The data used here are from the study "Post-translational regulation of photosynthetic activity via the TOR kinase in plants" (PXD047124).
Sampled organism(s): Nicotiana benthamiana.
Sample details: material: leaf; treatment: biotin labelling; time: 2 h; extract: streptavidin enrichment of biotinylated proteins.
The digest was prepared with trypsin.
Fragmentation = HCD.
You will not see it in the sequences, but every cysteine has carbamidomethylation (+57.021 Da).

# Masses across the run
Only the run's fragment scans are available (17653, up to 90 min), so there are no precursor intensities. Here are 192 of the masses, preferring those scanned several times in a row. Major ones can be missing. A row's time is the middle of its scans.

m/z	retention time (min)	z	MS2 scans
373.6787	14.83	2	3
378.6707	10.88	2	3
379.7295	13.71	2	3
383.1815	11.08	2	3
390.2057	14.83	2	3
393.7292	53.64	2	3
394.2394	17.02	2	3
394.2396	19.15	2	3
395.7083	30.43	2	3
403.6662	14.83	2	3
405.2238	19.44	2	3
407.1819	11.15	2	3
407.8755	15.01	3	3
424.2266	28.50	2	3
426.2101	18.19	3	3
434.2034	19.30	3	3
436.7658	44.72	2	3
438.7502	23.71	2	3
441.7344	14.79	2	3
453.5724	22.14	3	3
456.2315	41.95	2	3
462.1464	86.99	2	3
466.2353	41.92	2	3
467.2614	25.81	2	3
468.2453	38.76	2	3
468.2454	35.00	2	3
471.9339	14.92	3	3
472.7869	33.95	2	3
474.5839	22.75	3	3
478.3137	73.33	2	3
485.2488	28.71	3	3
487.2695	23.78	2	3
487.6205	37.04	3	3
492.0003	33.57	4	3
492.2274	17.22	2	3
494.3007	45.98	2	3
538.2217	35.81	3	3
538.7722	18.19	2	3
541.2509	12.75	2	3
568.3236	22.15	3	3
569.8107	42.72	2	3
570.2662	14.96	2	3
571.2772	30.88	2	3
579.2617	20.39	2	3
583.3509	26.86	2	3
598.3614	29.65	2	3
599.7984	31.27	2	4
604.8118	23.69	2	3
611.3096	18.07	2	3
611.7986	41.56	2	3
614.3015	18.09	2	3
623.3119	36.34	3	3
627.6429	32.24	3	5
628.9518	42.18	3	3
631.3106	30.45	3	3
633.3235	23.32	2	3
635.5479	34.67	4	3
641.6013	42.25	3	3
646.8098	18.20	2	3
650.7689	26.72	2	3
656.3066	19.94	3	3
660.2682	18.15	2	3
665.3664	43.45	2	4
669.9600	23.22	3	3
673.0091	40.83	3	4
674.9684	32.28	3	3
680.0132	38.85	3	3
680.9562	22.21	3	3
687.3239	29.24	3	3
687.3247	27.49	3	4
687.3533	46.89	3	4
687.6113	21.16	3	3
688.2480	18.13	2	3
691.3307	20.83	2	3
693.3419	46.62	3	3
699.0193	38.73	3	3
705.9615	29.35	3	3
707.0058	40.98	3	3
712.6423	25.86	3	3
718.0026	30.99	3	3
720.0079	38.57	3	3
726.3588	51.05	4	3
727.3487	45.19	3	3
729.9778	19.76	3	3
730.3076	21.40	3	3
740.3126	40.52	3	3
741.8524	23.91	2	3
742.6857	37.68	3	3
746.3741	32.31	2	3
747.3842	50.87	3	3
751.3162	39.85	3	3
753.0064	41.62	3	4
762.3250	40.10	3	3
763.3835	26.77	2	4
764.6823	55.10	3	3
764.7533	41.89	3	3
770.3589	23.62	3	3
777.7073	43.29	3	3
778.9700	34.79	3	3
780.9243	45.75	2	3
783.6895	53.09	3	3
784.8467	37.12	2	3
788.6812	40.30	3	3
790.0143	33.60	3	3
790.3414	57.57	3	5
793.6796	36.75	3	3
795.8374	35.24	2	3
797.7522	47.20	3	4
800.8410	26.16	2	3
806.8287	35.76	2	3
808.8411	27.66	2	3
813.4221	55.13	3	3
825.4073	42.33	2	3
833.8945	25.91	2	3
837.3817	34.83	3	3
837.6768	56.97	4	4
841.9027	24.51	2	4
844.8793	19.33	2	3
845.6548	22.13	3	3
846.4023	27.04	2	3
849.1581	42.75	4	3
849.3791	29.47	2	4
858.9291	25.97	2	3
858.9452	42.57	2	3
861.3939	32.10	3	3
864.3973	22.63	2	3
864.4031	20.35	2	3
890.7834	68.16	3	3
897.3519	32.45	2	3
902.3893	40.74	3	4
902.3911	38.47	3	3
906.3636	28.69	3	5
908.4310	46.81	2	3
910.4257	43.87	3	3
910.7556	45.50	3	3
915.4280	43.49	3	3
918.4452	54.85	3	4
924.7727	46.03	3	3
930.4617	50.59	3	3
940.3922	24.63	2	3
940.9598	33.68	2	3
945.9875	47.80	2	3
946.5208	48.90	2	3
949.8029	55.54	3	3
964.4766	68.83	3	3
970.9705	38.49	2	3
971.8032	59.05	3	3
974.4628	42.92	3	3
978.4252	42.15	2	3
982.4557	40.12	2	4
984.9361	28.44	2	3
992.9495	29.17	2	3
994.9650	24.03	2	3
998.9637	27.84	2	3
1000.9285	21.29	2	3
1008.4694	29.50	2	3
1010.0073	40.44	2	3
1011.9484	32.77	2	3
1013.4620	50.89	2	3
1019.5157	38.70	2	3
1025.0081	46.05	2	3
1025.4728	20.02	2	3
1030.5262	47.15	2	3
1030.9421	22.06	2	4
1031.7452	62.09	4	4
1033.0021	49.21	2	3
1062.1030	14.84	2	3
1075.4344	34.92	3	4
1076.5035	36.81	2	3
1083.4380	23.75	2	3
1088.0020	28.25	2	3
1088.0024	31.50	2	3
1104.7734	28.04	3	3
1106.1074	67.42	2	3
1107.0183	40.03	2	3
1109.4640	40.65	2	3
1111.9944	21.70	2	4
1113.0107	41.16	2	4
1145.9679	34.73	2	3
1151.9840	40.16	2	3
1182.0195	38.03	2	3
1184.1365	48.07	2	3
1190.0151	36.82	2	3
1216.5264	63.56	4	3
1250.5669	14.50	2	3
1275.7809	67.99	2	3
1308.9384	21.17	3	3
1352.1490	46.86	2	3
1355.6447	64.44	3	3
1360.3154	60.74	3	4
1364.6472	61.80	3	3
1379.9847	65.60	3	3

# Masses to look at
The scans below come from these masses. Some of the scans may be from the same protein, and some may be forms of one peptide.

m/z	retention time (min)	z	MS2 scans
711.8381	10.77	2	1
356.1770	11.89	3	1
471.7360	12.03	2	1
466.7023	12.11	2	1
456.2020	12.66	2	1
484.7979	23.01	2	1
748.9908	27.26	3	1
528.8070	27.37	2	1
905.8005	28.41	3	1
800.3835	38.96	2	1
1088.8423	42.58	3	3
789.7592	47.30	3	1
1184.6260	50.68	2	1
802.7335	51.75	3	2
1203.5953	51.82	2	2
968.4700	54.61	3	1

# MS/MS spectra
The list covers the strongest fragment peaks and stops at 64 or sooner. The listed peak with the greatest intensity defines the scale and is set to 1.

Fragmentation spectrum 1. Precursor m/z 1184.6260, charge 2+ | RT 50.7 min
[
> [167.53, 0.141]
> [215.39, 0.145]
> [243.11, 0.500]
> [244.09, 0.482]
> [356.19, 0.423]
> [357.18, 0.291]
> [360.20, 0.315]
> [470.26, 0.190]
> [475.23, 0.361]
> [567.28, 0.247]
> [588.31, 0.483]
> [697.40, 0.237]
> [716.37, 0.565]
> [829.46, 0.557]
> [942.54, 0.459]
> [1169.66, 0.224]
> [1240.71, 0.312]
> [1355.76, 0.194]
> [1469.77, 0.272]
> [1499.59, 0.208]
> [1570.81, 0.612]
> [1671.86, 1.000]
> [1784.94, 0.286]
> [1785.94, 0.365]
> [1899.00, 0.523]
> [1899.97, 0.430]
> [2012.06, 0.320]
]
Proposed peptide: NQ(deam)ILNLTTDNANILLQIDNAR (possible, 50%); N(deam)QILNLTTDNANILLQIDNAR (possible, 40%)
Too few site-determining ions to place the modification firmly.
Protein: Keratin, type I cytoskeletal 10 (KRT10, P13645, Homo sapiens) (or a close relative), a common contaminant
Matched peaks, assuming the first:
244.09	b2+
357.18	b3+
360.20	y3+
470.26	b4+
475.23	y4+
567.28	b5-NH3+
588.31	y5+
697.40	b6+
716.37	y6+
829.46	y7+
942.54	y8+
1169.66	y10+
1240.71	y11+
1469.77	y13+
1570.81	y14+
1671.86	y15+
1784.94	y16+
1785.94	y16+ M+1
1899.00	y17+
2012.06	y18+

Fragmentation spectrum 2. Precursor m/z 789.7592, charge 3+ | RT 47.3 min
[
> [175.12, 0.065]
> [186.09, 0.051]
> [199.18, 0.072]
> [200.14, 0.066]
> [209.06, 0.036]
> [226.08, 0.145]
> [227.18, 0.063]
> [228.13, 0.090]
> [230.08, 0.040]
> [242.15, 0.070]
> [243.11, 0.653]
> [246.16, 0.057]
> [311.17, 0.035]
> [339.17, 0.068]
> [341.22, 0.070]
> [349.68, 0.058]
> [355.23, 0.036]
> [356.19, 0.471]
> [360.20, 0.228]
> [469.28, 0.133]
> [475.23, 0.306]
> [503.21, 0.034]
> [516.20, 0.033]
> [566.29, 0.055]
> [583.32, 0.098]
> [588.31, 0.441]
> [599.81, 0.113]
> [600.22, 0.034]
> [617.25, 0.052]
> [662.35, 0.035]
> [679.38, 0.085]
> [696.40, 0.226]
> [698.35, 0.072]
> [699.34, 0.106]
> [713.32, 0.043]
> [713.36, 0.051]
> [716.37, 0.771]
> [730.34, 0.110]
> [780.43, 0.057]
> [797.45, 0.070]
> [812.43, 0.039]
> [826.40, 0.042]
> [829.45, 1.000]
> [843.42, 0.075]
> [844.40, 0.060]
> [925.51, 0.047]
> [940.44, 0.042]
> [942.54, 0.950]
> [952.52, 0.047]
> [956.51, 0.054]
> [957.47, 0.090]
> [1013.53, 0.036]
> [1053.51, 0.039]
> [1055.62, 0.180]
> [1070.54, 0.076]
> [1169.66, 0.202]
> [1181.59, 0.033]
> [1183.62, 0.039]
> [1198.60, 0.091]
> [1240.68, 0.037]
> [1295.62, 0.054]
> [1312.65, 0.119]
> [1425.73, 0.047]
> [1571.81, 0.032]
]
Proposed peptide: NQILNLTTDNANILLQIDNAR (confident, 99%)
Protein: Keratin, type I cytoskeletal 10 (KRT10, P13645, Homo sapiens) (or a close relative), a common contaminant
Matched peaks:
175.12	y1+
186.09	internal NA
199.18	internal IL-CO
200.14	internal LN-CO
226.08	b2-NH3+
227.18	internal IL
228.13	internal LN
230.08	internal DN
242.15	internal QI
243.11	b2+
246.16	y2+
339.17	b3-NH3+
341.22	internal ILN
349.68	y6-H2O++
355.23	internal QIL
356.19	b3+
360.20	y3+
469.28	b4+
475.23	y4+
566.29	b5-NH3+
583.32	b5+
588.31	y5+
679.38	b6-NH3+
696.40	b6+
698.35	y6-H2O+
699.34	y6-NH3+
716.37	y6+
780.43	b7-NH3+
797.45	b7+
812.43	y7-NH3+
829.45	y7+
925.51	y8-NH3+
942.54	y8+
1013.53	b9+
1055.62	y9+
1169.66	y10+
1198.60	b11+
1295.62	b12-NH3+
1312.65	b12+
1425.73	b13+

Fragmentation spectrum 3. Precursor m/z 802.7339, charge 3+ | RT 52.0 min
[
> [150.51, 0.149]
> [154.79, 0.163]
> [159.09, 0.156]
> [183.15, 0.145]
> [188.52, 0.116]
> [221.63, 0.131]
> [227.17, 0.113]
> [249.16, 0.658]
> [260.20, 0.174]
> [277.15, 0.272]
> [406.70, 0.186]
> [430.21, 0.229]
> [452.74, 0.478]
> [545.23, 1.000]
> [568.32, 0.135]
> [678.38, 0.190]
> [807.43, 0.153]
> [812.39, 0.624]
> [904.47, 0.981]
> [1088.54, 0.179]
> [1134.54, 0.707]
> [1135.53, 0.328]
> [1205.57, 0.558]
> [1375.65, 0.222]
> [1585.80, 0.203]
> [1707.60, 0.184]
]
Proposed peptide: IYPGGAFDPLGLADDPEAFAELK (probable, 90%)
Protein: Chlorophyll a-b binding protein 36, chloroplastic (CAB36, P27494, Nicotiana tabacum)
Matched peaks:
221.63	y4-H2O++
249.16	a2+
260.20	y2+
277.15	b2+
430.21	internal PGGAF
452.74	y8++
545.23	internal PGGAFD
678.38	y6+
807.43	y7+
904.47	y8+
1088.54	b11+
1134.54	y10+
1205.57	y11+
1585.80	y15+

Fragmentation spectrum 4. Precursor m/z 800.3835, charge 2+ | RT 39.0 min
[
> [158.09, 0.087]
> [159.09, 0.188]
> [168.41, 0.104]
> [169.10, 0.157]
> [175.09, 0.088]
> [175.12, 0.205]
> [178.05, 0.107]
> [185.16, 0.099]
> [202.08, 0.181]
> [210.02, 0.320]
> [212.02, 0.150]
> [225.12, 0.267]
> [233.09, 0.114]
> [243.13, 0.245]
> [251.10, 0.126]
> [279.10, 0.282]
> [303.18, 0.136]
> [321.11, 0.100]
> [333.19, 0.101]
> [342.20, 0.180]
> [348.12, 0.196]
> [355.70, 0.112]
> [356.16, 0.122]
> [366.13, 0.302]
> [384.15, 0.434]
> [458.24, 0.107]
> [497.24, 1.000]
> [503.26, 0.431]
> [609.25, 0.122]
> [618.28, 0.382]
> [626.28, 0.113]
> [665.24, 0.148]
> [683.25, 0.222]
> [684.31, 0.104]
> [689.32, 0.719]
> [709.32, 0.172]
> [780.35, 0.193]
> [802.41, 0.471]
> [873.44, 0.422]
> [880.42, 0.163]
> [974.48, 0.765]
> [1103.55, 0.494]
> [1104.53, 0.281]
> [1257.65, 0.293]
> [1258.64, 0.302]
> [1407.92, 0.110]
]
Proposed peptide: (pyro)-QASNLETAIADAEQR (confident, 99%)
Matched peaks:
158.09	y1-NH3+
175.12	y1+
202.08	internal SN
225.12	internal LE-H2O
243.13	internal LE
303.18	y2+
356.16	a4+
384.15	b4+
497.24	b5+
503.26	y4+
609.25	b6-NH3+
618.28	y5+
626.28	b6+
689.32	y6+
709.32	b7-H2O+
780.35	b8-H2O+
802.41	y7+
873.44	y8+
974.48	y9+

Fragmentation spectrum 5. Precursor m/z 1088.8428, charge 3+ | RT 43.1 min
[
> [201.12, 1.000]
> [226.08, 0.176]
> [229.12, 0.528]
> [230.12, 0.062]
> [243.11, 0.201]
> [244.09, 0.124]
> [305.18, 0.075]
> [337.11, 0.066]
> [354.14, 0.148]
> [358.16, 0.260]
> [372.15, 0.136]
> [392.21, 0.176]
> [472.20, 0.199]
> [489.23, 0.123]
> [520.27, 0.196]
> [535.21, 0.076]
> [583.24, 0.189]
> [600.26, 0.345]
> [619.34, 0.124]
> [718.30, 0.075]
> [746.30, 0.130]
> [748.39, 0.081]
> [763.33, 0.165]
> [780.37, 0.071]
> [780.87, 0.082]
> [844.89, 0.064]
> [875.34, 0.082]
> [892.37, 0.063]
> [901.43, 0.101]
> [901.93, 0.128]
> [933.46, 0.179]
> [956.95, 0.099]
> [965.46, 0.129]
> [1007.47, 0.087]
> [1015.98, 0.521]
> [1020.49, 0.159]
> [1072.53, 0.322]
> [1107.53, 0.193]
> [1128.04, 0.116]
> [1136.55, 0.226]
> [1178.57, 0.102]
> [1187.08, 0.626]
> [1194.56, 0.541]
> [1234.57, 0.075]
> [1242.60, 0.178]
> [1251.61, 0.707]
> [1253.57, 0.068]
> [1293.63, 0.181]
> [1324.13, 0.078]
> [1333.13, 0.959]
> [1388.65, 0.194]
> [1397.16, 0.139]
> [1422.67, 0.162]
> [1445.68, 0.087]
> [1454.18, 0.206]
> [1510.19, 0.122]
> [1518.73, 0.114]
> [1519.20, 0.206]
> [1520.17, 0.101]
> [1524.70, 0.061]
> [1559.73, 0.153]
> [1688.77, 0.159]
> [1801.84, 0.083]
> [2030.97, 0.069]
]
Proposed peptide: DIENQYETQITQIEHEVSSSGQEVQSSAK (confident, 99%)
Protein: Keratin, type I cytoskeletal 9 (KRT9, P35527, Homo sapiens) (or a close relative), a common contaminant
Matched peaks:
201.12	a2+
226.08	internal EN-H2O
229.12	b2+
243.11	internal NQ
244.09	internal EN
305.18	y3+
354.14	internal ENQ-H2O
358.16	b3+
372.15	internal ENQ
392.21	y4+
472.20	b4+
520.27	y5+
535.21	internal ENQY
583.24	b5-NH3+
600.26	b5+
619.34	y6+
746.30	b6-NH3+
748.39	y7+
763.33	b6+
780.37	y15++
780.87	y15++ M+1
844.89	y16++
875.34	b7-NH3+
892.37	b7+
901.43	y17++
901.93	y17++ M+1
933.46	y9+
956.95	y18-NH3++
965.46	y18++
1007.47	y19-NH3++
1015.98	y19++
1020.49	y10+
1072.53	y20++
1107.53	y11+
1128.04	y21-NH3++
1136.55	y21++
1178.57	y22-NH3++
1187.08	y22++
1194.56	y12+
1234.57	b10+
1242.60	y23-H2O++
1251.61	y23++
1293.63	y13+
1324.13	y24-H2O++
1333.13	y24++
1388.65	y25-NH3++
1397.16	y25++
1422.67	y14+
1454.18	y26++
1510.19	y27-NH3++
1559.73	y15+
1688.77	y16+
1801.84	y17+
2030.97	y19+

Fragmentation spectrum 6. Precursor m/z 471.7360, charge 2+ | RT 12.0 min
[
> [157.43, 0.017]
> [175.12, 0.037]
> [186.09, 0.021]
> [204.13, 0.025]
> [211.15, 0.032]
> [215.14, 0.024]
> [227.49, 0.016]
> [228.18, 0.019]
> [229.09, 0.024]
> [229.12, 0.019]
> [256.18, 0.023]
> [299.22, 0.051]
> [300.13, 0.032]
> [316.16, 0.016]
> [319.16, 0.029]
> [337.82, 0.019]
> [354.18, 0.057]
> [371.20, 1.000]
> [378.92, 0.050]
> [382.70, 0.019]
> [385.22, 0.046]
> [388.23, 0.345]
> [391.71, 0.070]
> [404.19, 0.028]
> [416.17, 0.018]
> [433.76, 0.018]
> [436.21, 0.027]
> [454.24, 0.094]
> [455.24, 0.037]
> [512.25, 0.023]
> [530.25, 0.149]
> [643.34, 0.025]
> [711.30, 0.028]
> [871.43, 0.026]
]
Proposed peptide: AGGGGIGPGN(deam)GK (probable, 85%)
Protein: Sugar carrier protein C-like (LOC104237949, A0A1U7XVK1, Nicotiana sylvestris)
Matched peaks:
186.09	b3+
204.13	y2+
300.13	b5+
319.16	y3+
436.21	y11++
530.25	y6+
643.34	y7+

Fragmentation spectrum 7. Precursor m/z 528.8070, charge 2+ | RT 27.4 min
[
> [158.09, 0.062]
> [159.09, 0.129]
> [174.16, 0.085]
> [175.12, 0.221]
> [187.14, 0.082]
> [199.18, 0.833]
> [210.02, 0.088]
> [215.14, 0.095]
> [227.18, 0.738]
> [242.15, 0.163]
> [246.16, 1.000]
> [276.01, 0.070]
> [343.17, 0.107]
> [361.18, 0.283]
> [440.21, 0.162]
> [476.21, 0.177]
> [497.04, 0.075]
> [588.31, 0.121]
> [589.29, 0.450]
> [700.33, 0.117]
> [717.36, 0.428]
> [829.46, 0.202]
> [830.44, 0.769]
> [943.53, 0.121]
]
Proposed peptide: LILLNEN(deam)AR (confident, 98%)
Protein: Uncharacterized protein LOC104229102 (LOC104229102, A0A1U7WJ78, Nicotiana sylvestris)
Matched peaks:
158.09	y1-NH3+
175.12	y1+
199.18	a2+
227.18	b2+
246.16	y2+
343.17	y3-H2O+
361.18	y3+
700.33	y6-NH3+
717.36	y6+
830.44	y7+
943.53	y8+

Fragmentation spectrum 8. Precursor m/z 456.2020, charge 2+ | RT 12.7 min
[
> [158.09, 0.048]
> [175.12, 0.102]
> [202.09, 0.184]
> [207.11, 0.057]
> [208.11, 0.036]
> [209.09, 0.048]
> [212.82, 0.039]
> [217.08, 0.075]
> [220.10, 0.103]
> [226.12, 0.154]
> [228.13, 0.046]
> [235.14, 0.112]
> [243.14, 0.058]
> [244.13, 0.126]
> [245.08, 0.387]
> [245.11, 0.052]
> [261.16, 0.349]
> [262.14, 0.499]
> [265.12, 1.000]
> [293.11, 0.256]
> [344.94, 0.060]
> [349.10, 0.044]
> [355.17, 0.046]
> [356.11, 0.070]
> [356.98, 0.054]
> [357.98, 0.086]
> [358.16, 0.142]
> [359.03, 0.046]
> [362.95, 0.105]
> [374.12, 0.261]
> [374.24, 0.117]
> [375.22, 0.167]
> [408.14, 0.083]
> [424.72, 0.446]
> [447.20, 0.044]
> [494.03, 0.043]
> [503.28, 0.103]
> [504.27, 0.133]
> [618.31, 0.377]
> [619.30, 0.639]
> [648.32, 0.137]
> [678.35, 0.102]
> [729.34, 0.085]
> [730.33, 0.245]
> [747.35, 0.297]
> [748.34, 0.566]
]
Proposed peptide: YEDEIN(deam)K (probable, 90%)
Protein: Keratin, type II cytoskeletal 1 (KRT1, P04264, Homo sapiens) (or a close relative), a common contaminant
Matched peaks:
217.08	internal ED-CO
244.13	y2-H2O+
245.08	internal ED
245.11	y2-NH3+
262.14	y2+
265.12	a2+
293.11	b2+
356.11	internal EDE-H2O
358.16	internal DEI
374.12	internal EDE
375.22	y3+
408.14	b3+
447.20	parent-H2O++
504.27	y4+
619.30	y5+
730.33	y6-H2O+
748.34	y6+

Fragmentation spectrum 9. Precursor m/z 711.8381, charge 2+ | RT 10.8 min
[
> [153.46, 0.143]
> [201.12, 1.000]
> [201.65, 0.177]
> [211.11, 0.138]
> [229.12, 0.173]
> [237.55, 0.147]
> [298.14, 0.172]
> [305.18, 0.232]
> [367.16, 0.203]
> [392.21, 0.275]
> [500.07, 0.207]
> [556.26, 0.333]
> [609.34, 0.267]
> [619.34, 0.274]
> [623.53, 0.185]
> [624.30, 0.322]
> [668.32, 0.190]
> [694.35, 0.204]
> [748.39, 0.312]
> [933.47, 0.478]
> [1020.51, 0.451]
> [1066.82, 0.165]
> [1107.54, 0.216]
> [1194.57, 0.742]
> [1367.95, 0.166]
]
Compared with scan 5, this peptide measures about 1841.84 Da lighter. Shared peaks include that scan's y3+, y4+, y6+, y7+, y9+, y10+, y11+ and y12+.
Proposed peptide: EVSSSGQEVQSSAK (confident, 99%)
Protein: Keratin, type I cytoskeletal 9 (KRT9, P35527, Homo sapiens) (or a close relative), a common contaminant
Matched peaks:
201.12	a2+
211.11	b2-H2O+
229.12	b2+
298.14	b3-H2O+
305.18	y3+
392.21	y4+
619.34	y6+
748.39	y7+
933.47	y9+
1020.51	y10+
1107.54	y11+
1194.57	y12+

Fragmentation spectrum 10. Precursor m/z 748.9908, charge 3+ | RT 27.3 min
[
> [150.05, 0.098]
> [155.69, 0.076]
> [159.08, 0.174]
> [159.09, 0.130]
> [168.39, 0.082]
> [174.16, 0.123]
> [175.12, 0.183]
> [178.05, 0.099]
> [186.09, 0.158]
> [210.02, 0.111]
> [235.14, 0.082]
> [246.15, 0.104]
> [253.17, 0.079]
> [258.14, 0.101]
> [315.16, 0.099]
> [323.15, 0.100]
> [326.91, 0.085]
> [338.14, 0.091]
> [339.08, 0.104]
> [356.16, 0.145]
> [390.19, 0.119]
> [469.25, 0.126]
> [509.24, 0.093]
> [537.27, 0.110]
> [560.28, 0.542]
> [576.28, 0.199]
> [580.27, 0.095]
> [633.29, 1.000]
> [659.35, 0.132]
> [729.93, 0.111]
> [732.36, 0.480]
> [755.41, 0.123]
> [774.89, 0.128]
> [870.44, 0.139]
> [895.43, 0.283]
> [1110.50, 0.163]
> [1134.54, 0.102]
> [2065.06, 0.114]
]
Proposed peptide: unknown

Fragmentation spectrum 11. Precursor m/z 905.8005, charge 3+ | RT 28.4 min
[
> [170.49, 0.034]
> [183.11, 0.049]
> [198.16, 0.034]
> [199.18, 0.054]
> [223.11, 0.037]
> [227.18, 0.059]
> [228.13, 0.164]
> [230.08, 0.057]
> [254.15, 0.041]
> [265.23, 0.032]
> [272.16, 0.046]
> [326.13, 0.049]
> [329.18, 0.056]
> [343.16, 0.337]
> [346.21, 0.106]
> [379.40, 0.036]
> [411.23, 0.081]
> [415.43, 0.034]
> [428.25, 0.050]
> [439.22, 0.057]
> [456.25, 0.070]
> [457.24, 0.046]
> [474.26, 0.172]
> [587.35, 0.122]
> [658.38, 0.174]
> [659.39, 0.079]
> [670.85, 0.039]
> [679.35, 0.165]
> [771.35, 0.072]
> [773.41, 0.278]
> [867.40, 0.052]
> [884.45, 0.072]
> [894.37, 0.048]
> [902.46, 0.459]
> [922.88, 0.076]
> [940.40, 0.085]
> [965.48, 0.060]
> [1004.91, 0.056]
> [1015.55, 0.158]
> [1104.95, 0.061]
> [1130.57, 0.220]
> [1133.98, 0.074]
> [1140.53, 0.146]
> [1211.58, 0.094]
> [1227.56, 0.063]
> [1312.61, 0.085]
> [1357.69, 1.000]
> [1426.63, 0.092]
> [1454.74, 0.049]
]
Proposed peptide: RFSLNHLSDQNESIDITSAIDALR (unlikely, 35%)
Matched peaks:
456.25	y4-H2O+
457.24	y4-NH3+
474.26	y4+
587.35	y5+
658.38	y6+

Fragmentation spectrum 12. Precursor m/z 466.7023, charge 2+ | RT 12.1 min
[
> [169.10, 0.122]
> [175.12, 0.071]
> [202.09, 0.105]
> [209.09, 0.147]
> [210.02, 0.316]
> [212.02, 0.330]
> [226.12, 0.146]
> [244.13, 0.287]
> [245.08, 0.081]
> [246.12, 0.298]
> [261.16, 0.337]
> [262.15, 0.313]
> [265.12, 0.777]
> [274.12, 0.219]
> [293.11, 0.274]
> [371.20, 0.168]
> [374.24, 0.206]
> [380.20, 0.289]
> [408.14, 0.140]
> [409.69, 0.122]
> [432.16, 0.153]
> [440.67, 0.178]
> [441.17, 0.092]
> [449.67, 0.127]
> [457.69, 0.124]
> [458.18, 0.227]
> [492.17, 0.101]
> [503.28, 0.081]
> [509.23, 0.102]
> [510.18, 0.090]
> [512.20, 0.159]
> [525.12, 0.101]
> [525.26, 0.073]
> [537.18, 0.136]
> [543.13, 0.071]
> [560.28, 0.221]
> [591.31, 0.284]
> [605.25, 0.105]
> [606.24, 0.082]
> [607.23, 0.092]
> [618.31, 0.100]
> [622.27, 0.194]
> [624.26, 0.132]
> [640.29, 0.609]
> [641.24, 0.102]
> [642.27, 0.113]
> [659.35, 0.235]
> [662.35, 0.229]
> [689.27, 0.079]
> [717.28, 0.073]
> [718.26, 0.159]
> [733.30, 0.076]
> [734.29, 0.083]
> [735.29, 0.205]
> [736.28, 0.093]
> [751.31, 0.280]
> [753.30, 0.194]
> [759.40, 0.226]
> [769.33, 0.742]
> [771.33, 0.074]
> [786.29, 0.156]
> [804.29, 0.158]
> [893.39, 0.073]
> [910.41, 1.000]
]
Compared with scan 8, the neutral mass is about 21.00 Da heavier. The peaks in common include that scan's b2+ and b3+. Moved by the same mass: scan 8's y4+ to 525.26, y5+ to 640.29, y6+ to 769.33.
Proposed peptide: YEDEINK + a sodium ion in place of a proton (+21.982 Da) (site open) (probable, 90%)
Protein: Keratin, type II cytoskeletal 1 (KRT1, P04264, Homo sapiens) (or a close relative), a common contaminant
Matched peaks:
244.13	y2-NH3+
261.16	y2+
265.12	a2+
293.11	b2+
374.24	y3+
408.14	b3+
458.18	parent-NH3++
525.26	y4+
640.29	y5+
751.31	y6-H2O+
769.33	y6+
786.29	b6+

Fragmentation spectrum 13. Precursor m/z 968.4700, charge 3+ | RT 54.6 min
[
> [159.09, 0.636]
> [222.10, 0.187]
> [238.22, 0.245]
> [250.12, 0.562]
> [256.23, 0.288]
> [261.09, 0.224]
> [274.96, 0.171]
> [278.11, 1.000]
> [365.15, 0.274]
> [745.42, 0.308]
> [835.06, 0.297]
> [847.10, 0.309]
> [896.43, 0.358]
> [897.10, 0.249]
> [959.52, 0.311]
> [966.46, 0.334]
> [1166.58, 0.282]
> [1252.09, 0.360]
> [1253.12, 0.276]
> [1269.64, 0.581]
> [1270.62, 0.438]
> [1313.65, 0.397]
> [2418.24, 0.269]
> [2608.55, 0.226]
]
Proposed peptide: not identified

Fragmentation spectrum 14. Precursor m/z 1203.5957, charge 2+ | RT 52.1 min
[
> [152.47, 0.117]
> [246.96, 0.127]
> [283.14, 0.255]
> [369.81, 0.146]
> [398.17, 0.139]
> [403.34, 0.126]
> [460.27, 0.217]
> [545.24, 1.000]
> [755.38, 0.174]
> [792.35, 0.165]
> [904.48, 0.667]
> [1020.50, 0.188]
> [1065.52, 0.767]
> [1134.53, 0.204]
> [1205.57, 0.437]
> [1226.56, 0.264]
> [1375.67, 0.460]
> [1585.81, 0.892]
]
The same neutral mass as scan 3, in a different charge state and at about the same time. Recurring here: scan 3's y8+, y10+, y11+ and y15+.
Proposed peptide: IYPGGAFDPLGLADDPEAFAELK (probable, 90%)
Protein: Chlorophyll a-b binding protein 36, chloroplastic (CAB36, P27494, Nicotiana tabacum)
Matched peaks:
283.14	internal PGGA
460.27	y4+
545.24	internal PGGAFD
904.48	y8+
1065.52	y21++
1134.53	y10+
1205.57	y11+
1375.67	y13+
1585.81	y15+

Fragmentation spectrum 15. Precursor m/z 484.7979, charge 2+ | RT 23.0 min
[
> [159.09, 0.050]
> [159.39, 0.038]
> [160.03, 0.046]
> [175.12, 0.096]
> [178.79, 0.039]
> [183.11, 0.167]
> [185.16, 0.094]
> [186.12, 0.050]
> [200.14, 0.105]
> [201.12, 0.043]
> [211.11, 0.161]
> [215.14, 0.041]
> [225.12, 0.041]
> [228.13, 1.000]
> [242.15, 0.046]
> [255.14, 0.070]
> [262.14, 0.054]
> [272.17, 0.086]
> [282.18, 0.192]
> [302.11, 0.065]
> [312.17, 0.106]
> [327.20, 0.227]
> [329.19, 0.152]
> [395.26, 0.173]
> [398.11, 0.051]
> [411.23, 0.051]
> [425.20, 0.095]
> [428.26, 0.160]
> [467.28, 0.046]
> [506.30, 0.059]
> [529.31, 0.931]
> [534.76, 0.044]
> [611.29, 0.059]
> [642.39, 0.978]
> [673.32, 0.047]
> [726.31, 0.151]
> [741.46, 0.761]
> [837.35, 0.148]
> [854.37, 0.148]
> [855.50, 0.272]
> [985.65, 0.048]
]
Proposed peptide: VQVIEKPR (likely, 75%)
Matched peaks:
175.12	y1+
200.14	a2+
211.11	b2-NH3+
228.13	b2+
255.14	y2-NH3+
272.17	y2+
327.20	b3+
529.31	y4+
642.39	y5+
741.46	y6+

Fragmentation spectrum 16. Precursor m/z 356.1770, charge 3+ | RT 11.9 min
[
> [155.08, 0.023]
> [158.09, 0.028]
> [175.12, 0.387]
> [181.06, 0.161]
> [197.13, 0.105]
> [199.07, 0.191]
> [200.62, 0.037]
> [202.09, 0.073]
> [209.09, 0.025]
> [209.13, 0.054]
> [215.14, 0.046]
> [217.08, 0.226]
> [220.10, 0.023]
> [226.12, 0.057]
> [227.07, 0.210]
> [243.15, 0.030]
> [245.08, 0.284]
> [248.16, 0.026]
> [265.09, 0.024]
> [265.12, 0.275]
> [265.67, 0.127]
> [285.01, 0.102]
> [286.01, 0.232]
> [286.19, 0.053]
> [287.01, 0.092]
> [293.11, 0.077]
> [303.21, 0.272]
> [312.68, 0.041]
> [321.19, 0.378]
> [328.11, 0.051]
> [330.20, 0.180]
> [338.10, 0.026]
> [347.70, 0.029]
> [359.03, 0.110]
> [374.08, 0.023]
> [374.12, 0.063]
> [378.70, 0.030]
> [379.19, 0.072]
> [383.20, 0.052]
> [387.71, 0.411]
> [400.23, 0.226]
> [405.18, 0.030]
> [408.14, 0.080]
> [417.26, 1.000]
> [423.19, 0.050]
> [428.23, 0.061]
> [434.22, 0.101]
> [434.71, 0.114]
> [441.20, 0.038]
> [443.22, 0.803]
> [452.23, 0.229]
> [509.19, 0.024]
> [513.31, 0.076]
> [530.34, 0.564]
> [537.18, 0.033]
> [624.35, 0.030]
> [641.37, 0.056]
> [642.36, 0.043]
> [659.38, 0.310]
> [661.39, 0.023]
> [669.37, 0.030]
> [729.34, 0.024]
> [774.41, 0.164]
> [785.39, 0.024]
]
Against scan 12, the neutral mass is about 134.12 Da heavier. Shared peaks include scan 12's b2+ and b3+. Moved by the same mass: scan 12's y4+ to 659.38 (y5+ here), y5+ to 774.41 (y6+ here).
Proposed peptide: YEDEINKR (confident, 99%)
Protein: Keratin, type II cytoskeletal 1 (KRT1, P04264, Homo sapiens) (or a close relative), a common contaminant
Matched peaks:
158.09	y1-NH3+
175.12	y1+
200.62	y3-NH3++
209.13	y3++
217.08	internal ED-CO
227.07	internal ED-H2O
243.15	internal NK
245.08	internal ED
265.12	a2+
265.67	y4++
286.19	y2-NH3+
293.11	b2+
303.21	y2+
321.19	y5-H2O++
330.20	y5++
374.12	internal EDE
378.70	y6-H2O++
379.19	y6-NH3++
387.71	y6++
400.23	y3-NH3+
408.14	b3+
417.26	y3+
443.22	y7-H2O++
452.23	y7++
509.19	a4+
513.31	y4-NH3+
530.34	y4+
537.18	b4+
641.37	y5-H2O+
659.38	y5+
774.41	y6+

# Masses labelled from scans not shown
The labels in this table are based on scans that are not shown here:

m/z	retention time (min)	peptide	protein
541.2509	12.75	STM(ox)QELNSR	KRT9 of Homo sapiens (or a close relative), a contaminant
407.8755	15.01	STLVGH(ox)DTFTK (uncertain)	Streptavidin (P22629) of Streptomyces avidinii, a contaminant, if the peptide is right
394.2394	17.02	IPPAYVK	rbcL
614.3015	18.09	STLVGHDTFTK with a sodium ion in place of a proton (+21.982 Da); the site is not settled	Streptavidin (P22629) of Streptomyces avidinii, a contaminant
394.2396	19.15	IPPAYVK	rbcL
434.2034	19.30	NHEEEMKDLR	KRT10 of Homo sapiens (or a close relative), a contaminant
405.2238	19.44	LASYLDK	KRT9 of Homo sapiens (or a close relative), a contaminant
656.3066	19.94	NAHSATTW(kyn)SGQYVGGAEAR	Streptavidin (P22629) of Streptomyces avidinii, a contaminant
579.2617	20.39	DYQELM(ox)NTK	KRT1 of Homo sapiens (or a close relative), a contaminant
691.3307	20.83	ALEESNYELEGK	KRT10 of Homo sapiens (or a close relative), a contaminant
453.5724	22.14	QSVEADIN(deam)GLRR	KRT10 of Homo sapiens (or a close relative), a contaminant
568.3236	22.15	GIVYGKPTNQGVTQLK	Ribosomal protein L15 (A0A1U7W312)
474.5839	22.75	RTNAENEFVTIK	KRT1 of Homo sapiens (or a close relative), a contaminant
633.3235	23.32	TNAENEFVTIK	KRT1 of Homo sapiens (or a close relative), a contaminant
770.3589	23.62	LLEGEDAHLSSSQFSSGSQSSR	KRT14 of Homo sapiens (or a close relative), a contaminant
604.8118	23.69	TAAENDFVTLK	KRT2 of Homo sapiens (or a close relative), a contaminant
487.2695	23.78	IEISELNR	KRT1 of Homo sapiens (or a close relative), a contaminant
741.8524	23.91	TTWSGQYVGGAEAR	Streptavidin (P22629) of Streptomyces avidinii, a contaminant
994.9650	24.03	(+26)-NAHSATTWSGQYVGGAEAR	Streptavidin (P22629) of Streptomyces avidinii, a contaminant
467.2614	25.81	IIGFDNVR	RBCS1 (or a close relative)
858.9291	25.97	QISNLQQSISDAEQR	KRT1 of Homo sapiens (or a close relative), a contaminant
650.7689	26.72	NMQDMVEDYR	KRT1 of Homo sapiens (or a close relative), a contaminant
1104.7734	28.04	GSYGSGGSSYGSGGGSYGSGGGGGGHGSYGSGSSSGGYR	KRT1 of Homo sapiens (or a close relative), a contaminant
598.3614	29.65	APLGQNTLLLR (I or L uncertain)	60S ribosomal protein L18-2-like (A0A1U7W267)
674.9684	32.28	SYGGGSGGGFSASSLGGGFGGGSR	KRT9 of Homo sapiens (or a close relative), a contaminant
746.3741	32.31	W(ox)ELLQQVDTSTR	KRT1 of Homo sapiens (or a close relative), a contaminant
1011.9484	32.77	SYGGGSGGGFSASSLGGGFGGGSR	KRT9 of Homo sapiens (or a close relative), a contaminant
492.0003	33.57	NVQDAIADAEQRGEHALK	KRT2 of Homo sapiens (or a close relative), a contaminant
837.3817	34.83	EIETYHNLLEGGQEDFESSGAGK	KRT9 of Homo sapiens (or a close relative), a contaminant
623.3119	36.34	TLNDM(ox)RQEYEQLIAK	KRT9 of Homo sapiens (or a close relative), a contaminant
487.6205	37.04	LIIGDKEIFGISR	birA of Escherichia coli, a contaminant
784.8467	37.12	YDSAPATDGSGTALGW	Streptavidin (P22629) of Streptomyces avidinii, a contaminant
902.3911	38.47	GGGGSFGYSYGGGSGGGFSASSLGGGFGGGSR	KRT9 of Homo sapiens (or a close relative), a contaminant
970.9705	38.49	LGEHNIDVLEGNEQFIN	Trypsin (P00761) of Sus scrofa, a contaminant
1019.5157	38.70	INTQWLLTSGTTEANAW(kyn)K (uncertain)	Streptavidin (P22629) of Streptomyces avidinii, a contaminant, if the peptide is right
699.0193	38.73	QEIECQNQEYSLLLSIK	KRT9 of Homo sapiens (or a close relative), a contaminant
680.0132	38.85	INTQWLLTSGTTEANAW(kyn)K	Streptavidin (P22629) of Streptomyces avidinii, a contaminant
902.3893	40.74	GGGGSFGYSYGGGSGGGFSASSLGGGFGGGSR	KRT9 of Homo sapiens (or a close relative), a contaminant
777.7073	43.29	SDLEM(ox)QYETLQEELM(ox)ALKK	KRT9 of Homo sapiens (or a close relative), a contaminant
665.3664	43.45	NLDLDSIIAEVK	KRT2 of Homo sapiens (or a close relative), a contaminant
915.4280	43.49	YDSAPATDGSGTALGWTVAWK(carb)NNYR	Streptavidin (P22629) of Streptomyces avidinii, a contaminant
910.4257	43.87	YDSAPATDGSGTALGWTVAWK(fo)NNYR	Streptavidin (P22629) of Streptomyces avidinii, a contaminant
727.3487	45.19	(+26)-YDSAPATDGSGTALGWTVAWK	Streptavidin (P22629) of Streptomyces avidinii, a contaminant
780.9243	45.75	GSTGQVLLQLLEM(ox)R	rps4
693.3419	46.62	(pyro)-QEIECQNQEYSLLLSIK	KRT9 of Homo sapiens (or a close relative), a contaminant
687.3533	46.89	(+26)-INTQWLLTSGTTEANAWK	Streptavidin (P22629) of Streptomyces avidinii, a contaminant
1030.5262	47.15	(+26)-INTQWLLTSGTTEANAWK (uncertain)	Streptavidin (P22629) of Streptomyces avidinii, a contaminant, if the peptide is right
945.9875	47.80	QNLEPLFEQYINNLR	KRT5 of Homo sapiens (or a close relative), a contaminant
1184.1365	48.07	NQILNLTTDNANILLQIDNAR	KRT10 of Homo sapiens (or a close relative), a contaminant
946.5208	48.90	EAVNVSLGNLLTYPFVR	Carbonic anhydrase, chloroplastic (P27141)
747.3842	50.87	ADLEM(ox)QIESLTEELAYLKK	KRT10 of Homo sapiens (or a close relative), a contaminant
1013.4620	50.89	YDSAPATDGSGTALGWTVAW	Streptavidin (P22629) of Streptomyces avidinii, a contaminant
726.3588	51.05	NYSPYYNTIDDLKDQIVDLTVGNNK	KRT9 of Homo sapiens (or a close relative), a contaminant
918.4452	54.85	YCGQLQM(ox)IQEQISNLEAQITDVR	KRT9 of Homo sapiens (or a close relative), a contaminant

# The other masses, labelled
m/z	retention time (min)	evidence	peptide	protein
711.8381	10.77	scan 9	EVSSSGQEVQSSAK	KRT9 of Homo sapiens (or a close relative), a contaminant
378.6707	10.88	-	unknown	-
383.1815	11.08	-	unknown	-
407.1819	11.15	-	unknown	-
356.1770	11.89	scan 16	YEDEINKR	KRT1 of Homo sapiens (or a close relative), a contaminant
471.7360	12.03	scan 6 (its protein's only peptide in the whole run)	AGGGGIGPGN(deam)GK	Sugar carrier protein C-like (A0A1U7XVK1) (rests on one peptide)
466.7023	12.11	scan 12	YEDEINK and a sodium ion in place of a proton (+21.982 Da), position not fixed by the fragments	KRT1 of Homo sapiens (or a close relative), a contaminant
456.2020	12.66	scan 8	YEDEIN(deam)K	KRT1 of Homo sapiens (or a close relative), a contaminant
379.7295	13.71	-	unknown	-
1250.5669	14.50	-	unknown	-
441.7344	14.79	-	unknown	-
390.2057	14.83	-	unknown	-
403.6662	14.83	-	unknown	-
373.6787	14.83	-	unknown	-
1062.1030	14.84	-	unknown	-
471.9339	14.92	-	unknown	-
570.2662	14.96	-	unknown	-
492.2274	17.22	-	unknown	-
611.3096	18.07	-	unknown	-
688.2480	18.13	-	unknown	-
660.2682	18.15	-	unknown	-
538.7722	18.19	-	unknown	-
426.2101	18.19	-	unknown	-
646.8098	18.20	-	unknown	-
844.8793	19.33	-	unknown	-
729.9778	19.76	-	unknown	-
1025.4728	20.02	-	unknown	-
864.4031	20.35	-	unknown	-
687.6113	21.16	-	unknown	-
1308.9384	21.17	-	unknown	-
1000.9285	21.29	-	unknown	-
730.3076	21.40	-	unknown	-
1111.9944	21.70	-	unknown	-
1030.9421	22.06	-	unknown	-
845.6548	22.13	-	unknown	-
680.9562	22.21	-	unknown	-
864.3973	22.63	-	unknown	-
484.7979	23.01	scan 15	VQVIEKPR (uncertain)	-
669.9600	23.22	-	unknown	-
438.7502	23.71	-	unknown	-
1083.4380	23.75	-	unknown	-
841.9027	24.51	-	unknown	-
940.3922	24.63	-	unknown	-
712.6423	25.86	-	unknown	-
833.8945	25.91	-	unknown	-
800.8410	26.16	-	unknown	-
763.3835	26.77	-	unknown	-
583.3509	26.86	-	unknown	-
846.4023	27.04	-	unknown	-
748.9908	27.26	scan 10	unknown	-
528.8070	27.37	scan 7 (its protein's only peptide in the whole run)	LILLNEN(deam)AR	Uncharacterized protein LOC104229102 (A0A1U7WJ78) (rests on one peptide)
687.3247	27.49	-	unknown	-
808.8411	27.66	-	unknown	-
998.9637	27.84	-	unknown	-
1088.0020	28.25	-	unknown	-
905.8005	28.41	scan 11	RFSLNHLSDQNESIDITSAIDALR (only a guess)	-
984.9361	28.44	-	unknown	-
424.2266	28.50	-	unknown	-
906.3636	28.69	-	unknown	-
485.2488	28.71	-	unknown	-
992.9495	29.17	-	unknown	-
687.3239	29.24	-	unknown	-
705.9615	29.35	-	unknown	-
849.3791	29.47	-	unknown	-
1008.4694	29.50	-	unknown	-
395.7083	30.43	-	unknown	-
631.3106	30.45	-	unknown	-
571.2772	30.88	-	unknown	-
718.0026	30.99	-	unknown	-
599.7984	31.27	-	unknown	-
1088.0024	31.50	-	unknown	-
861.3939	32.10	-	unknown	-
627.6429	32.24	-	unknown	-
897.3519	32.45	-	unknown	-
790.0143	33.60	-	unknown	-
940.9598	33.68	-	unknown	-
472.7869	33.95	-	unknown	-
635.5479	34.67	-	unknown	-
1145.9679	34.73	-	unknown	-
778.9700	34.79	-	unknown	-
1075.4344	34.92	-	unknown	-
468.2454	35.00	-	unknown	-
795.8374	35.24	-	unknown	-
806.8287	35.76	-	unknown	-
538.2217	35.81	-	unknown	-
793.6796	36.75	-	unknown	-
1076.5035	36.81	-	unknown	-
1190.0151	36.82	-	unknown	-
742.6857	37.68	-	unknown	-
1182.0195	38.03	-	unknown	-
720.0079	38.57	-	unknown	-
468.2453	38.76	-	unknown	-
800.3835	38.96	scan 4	(pyro)-QASNLETAIADAEQR	-
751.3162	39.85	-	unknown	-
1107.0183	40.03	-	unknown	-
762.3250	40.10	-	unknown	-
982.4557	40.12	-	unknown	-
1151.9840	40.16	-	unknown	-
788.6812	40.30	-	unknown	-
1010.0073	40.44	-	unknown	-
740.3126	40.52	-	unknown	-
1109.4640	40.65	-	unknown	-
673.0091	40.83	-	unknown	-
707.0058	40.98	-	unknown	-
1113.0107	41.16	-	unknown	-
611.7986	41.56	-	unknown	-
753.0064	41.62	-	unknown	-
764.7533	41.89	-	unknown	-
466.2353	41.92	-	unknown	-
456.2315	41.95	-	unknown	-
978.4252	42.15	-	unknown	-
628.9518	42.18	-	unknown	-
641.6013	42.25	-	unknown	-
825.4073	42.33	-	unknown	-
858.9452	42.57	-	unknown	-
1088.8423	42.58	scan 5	DIENQYETQITQIEHEVSSSGQEVQSSAK	KRT9 of Homo sapiens (or a close relative), a contaminant
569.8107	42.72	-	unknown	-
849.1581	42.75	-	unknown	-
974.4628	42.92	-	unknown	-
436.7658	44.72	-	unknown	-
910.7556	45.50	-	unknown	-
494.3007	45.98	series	probably a PEG-type polymer or detergent, in a series 44.026 Da apart in neutral mass	-
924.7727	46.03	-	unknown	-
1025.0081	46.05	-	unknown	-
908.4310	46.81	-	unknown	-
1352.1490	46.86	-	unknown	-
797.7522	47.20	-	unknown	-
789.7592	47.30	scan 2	NQILNLTTDNANILLQIDNAR	KRT10 of Homo sapiens (or a close relative), a contaminant
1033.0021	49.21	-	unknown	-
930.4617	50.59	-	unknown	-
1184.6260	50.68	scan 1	NQ(deam)ILNLTTDNANILLQIDNAR (site uncertain)	KRT10 of Homo sapiens (or a close relative), a contaminant
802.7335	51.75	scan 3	IYPGGAFDPLGLADDPEAFAELK	CAB36
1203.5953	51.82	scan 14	IYPGGAFDPLGLADDPEAFAELK	CAB36
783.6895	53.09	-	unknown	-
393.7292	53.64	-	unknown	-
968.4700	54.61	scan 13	unknown	-
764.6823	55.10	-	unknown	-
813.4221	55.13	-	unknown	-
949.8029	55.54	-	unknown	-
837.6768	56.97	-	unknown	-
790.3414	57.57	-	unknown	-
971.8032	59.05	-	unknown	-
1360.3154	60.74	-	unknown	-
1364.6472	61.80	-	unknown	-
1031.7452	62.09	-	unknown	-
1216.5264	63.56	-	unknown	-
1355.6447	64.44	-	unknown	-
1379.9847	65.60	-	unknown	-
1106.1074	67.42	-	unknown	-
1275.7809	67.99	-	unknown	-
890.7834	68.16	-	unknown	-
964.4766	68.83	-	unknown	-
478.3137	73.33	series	probably a PEG-type polymer or detergent, in a series 44.026 Da apart in neutral mass	-
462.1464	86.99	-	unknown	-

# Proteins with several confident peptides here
- Scans 5 and 9: 2 peptides of Keratin, type I cytoskeletal 9 (KRT9, P35527, Homo sapiens), a common contaminant. These scans cover residues 340-368 of its 623 residues.
- Scans 8, 12 and 16: 2 peptides of Keratin, type II cytoskeletal 1 (KRT1, P04264, Homo sapiens), a common contaminant. These scans cover residues 270-277 of its 644 residues.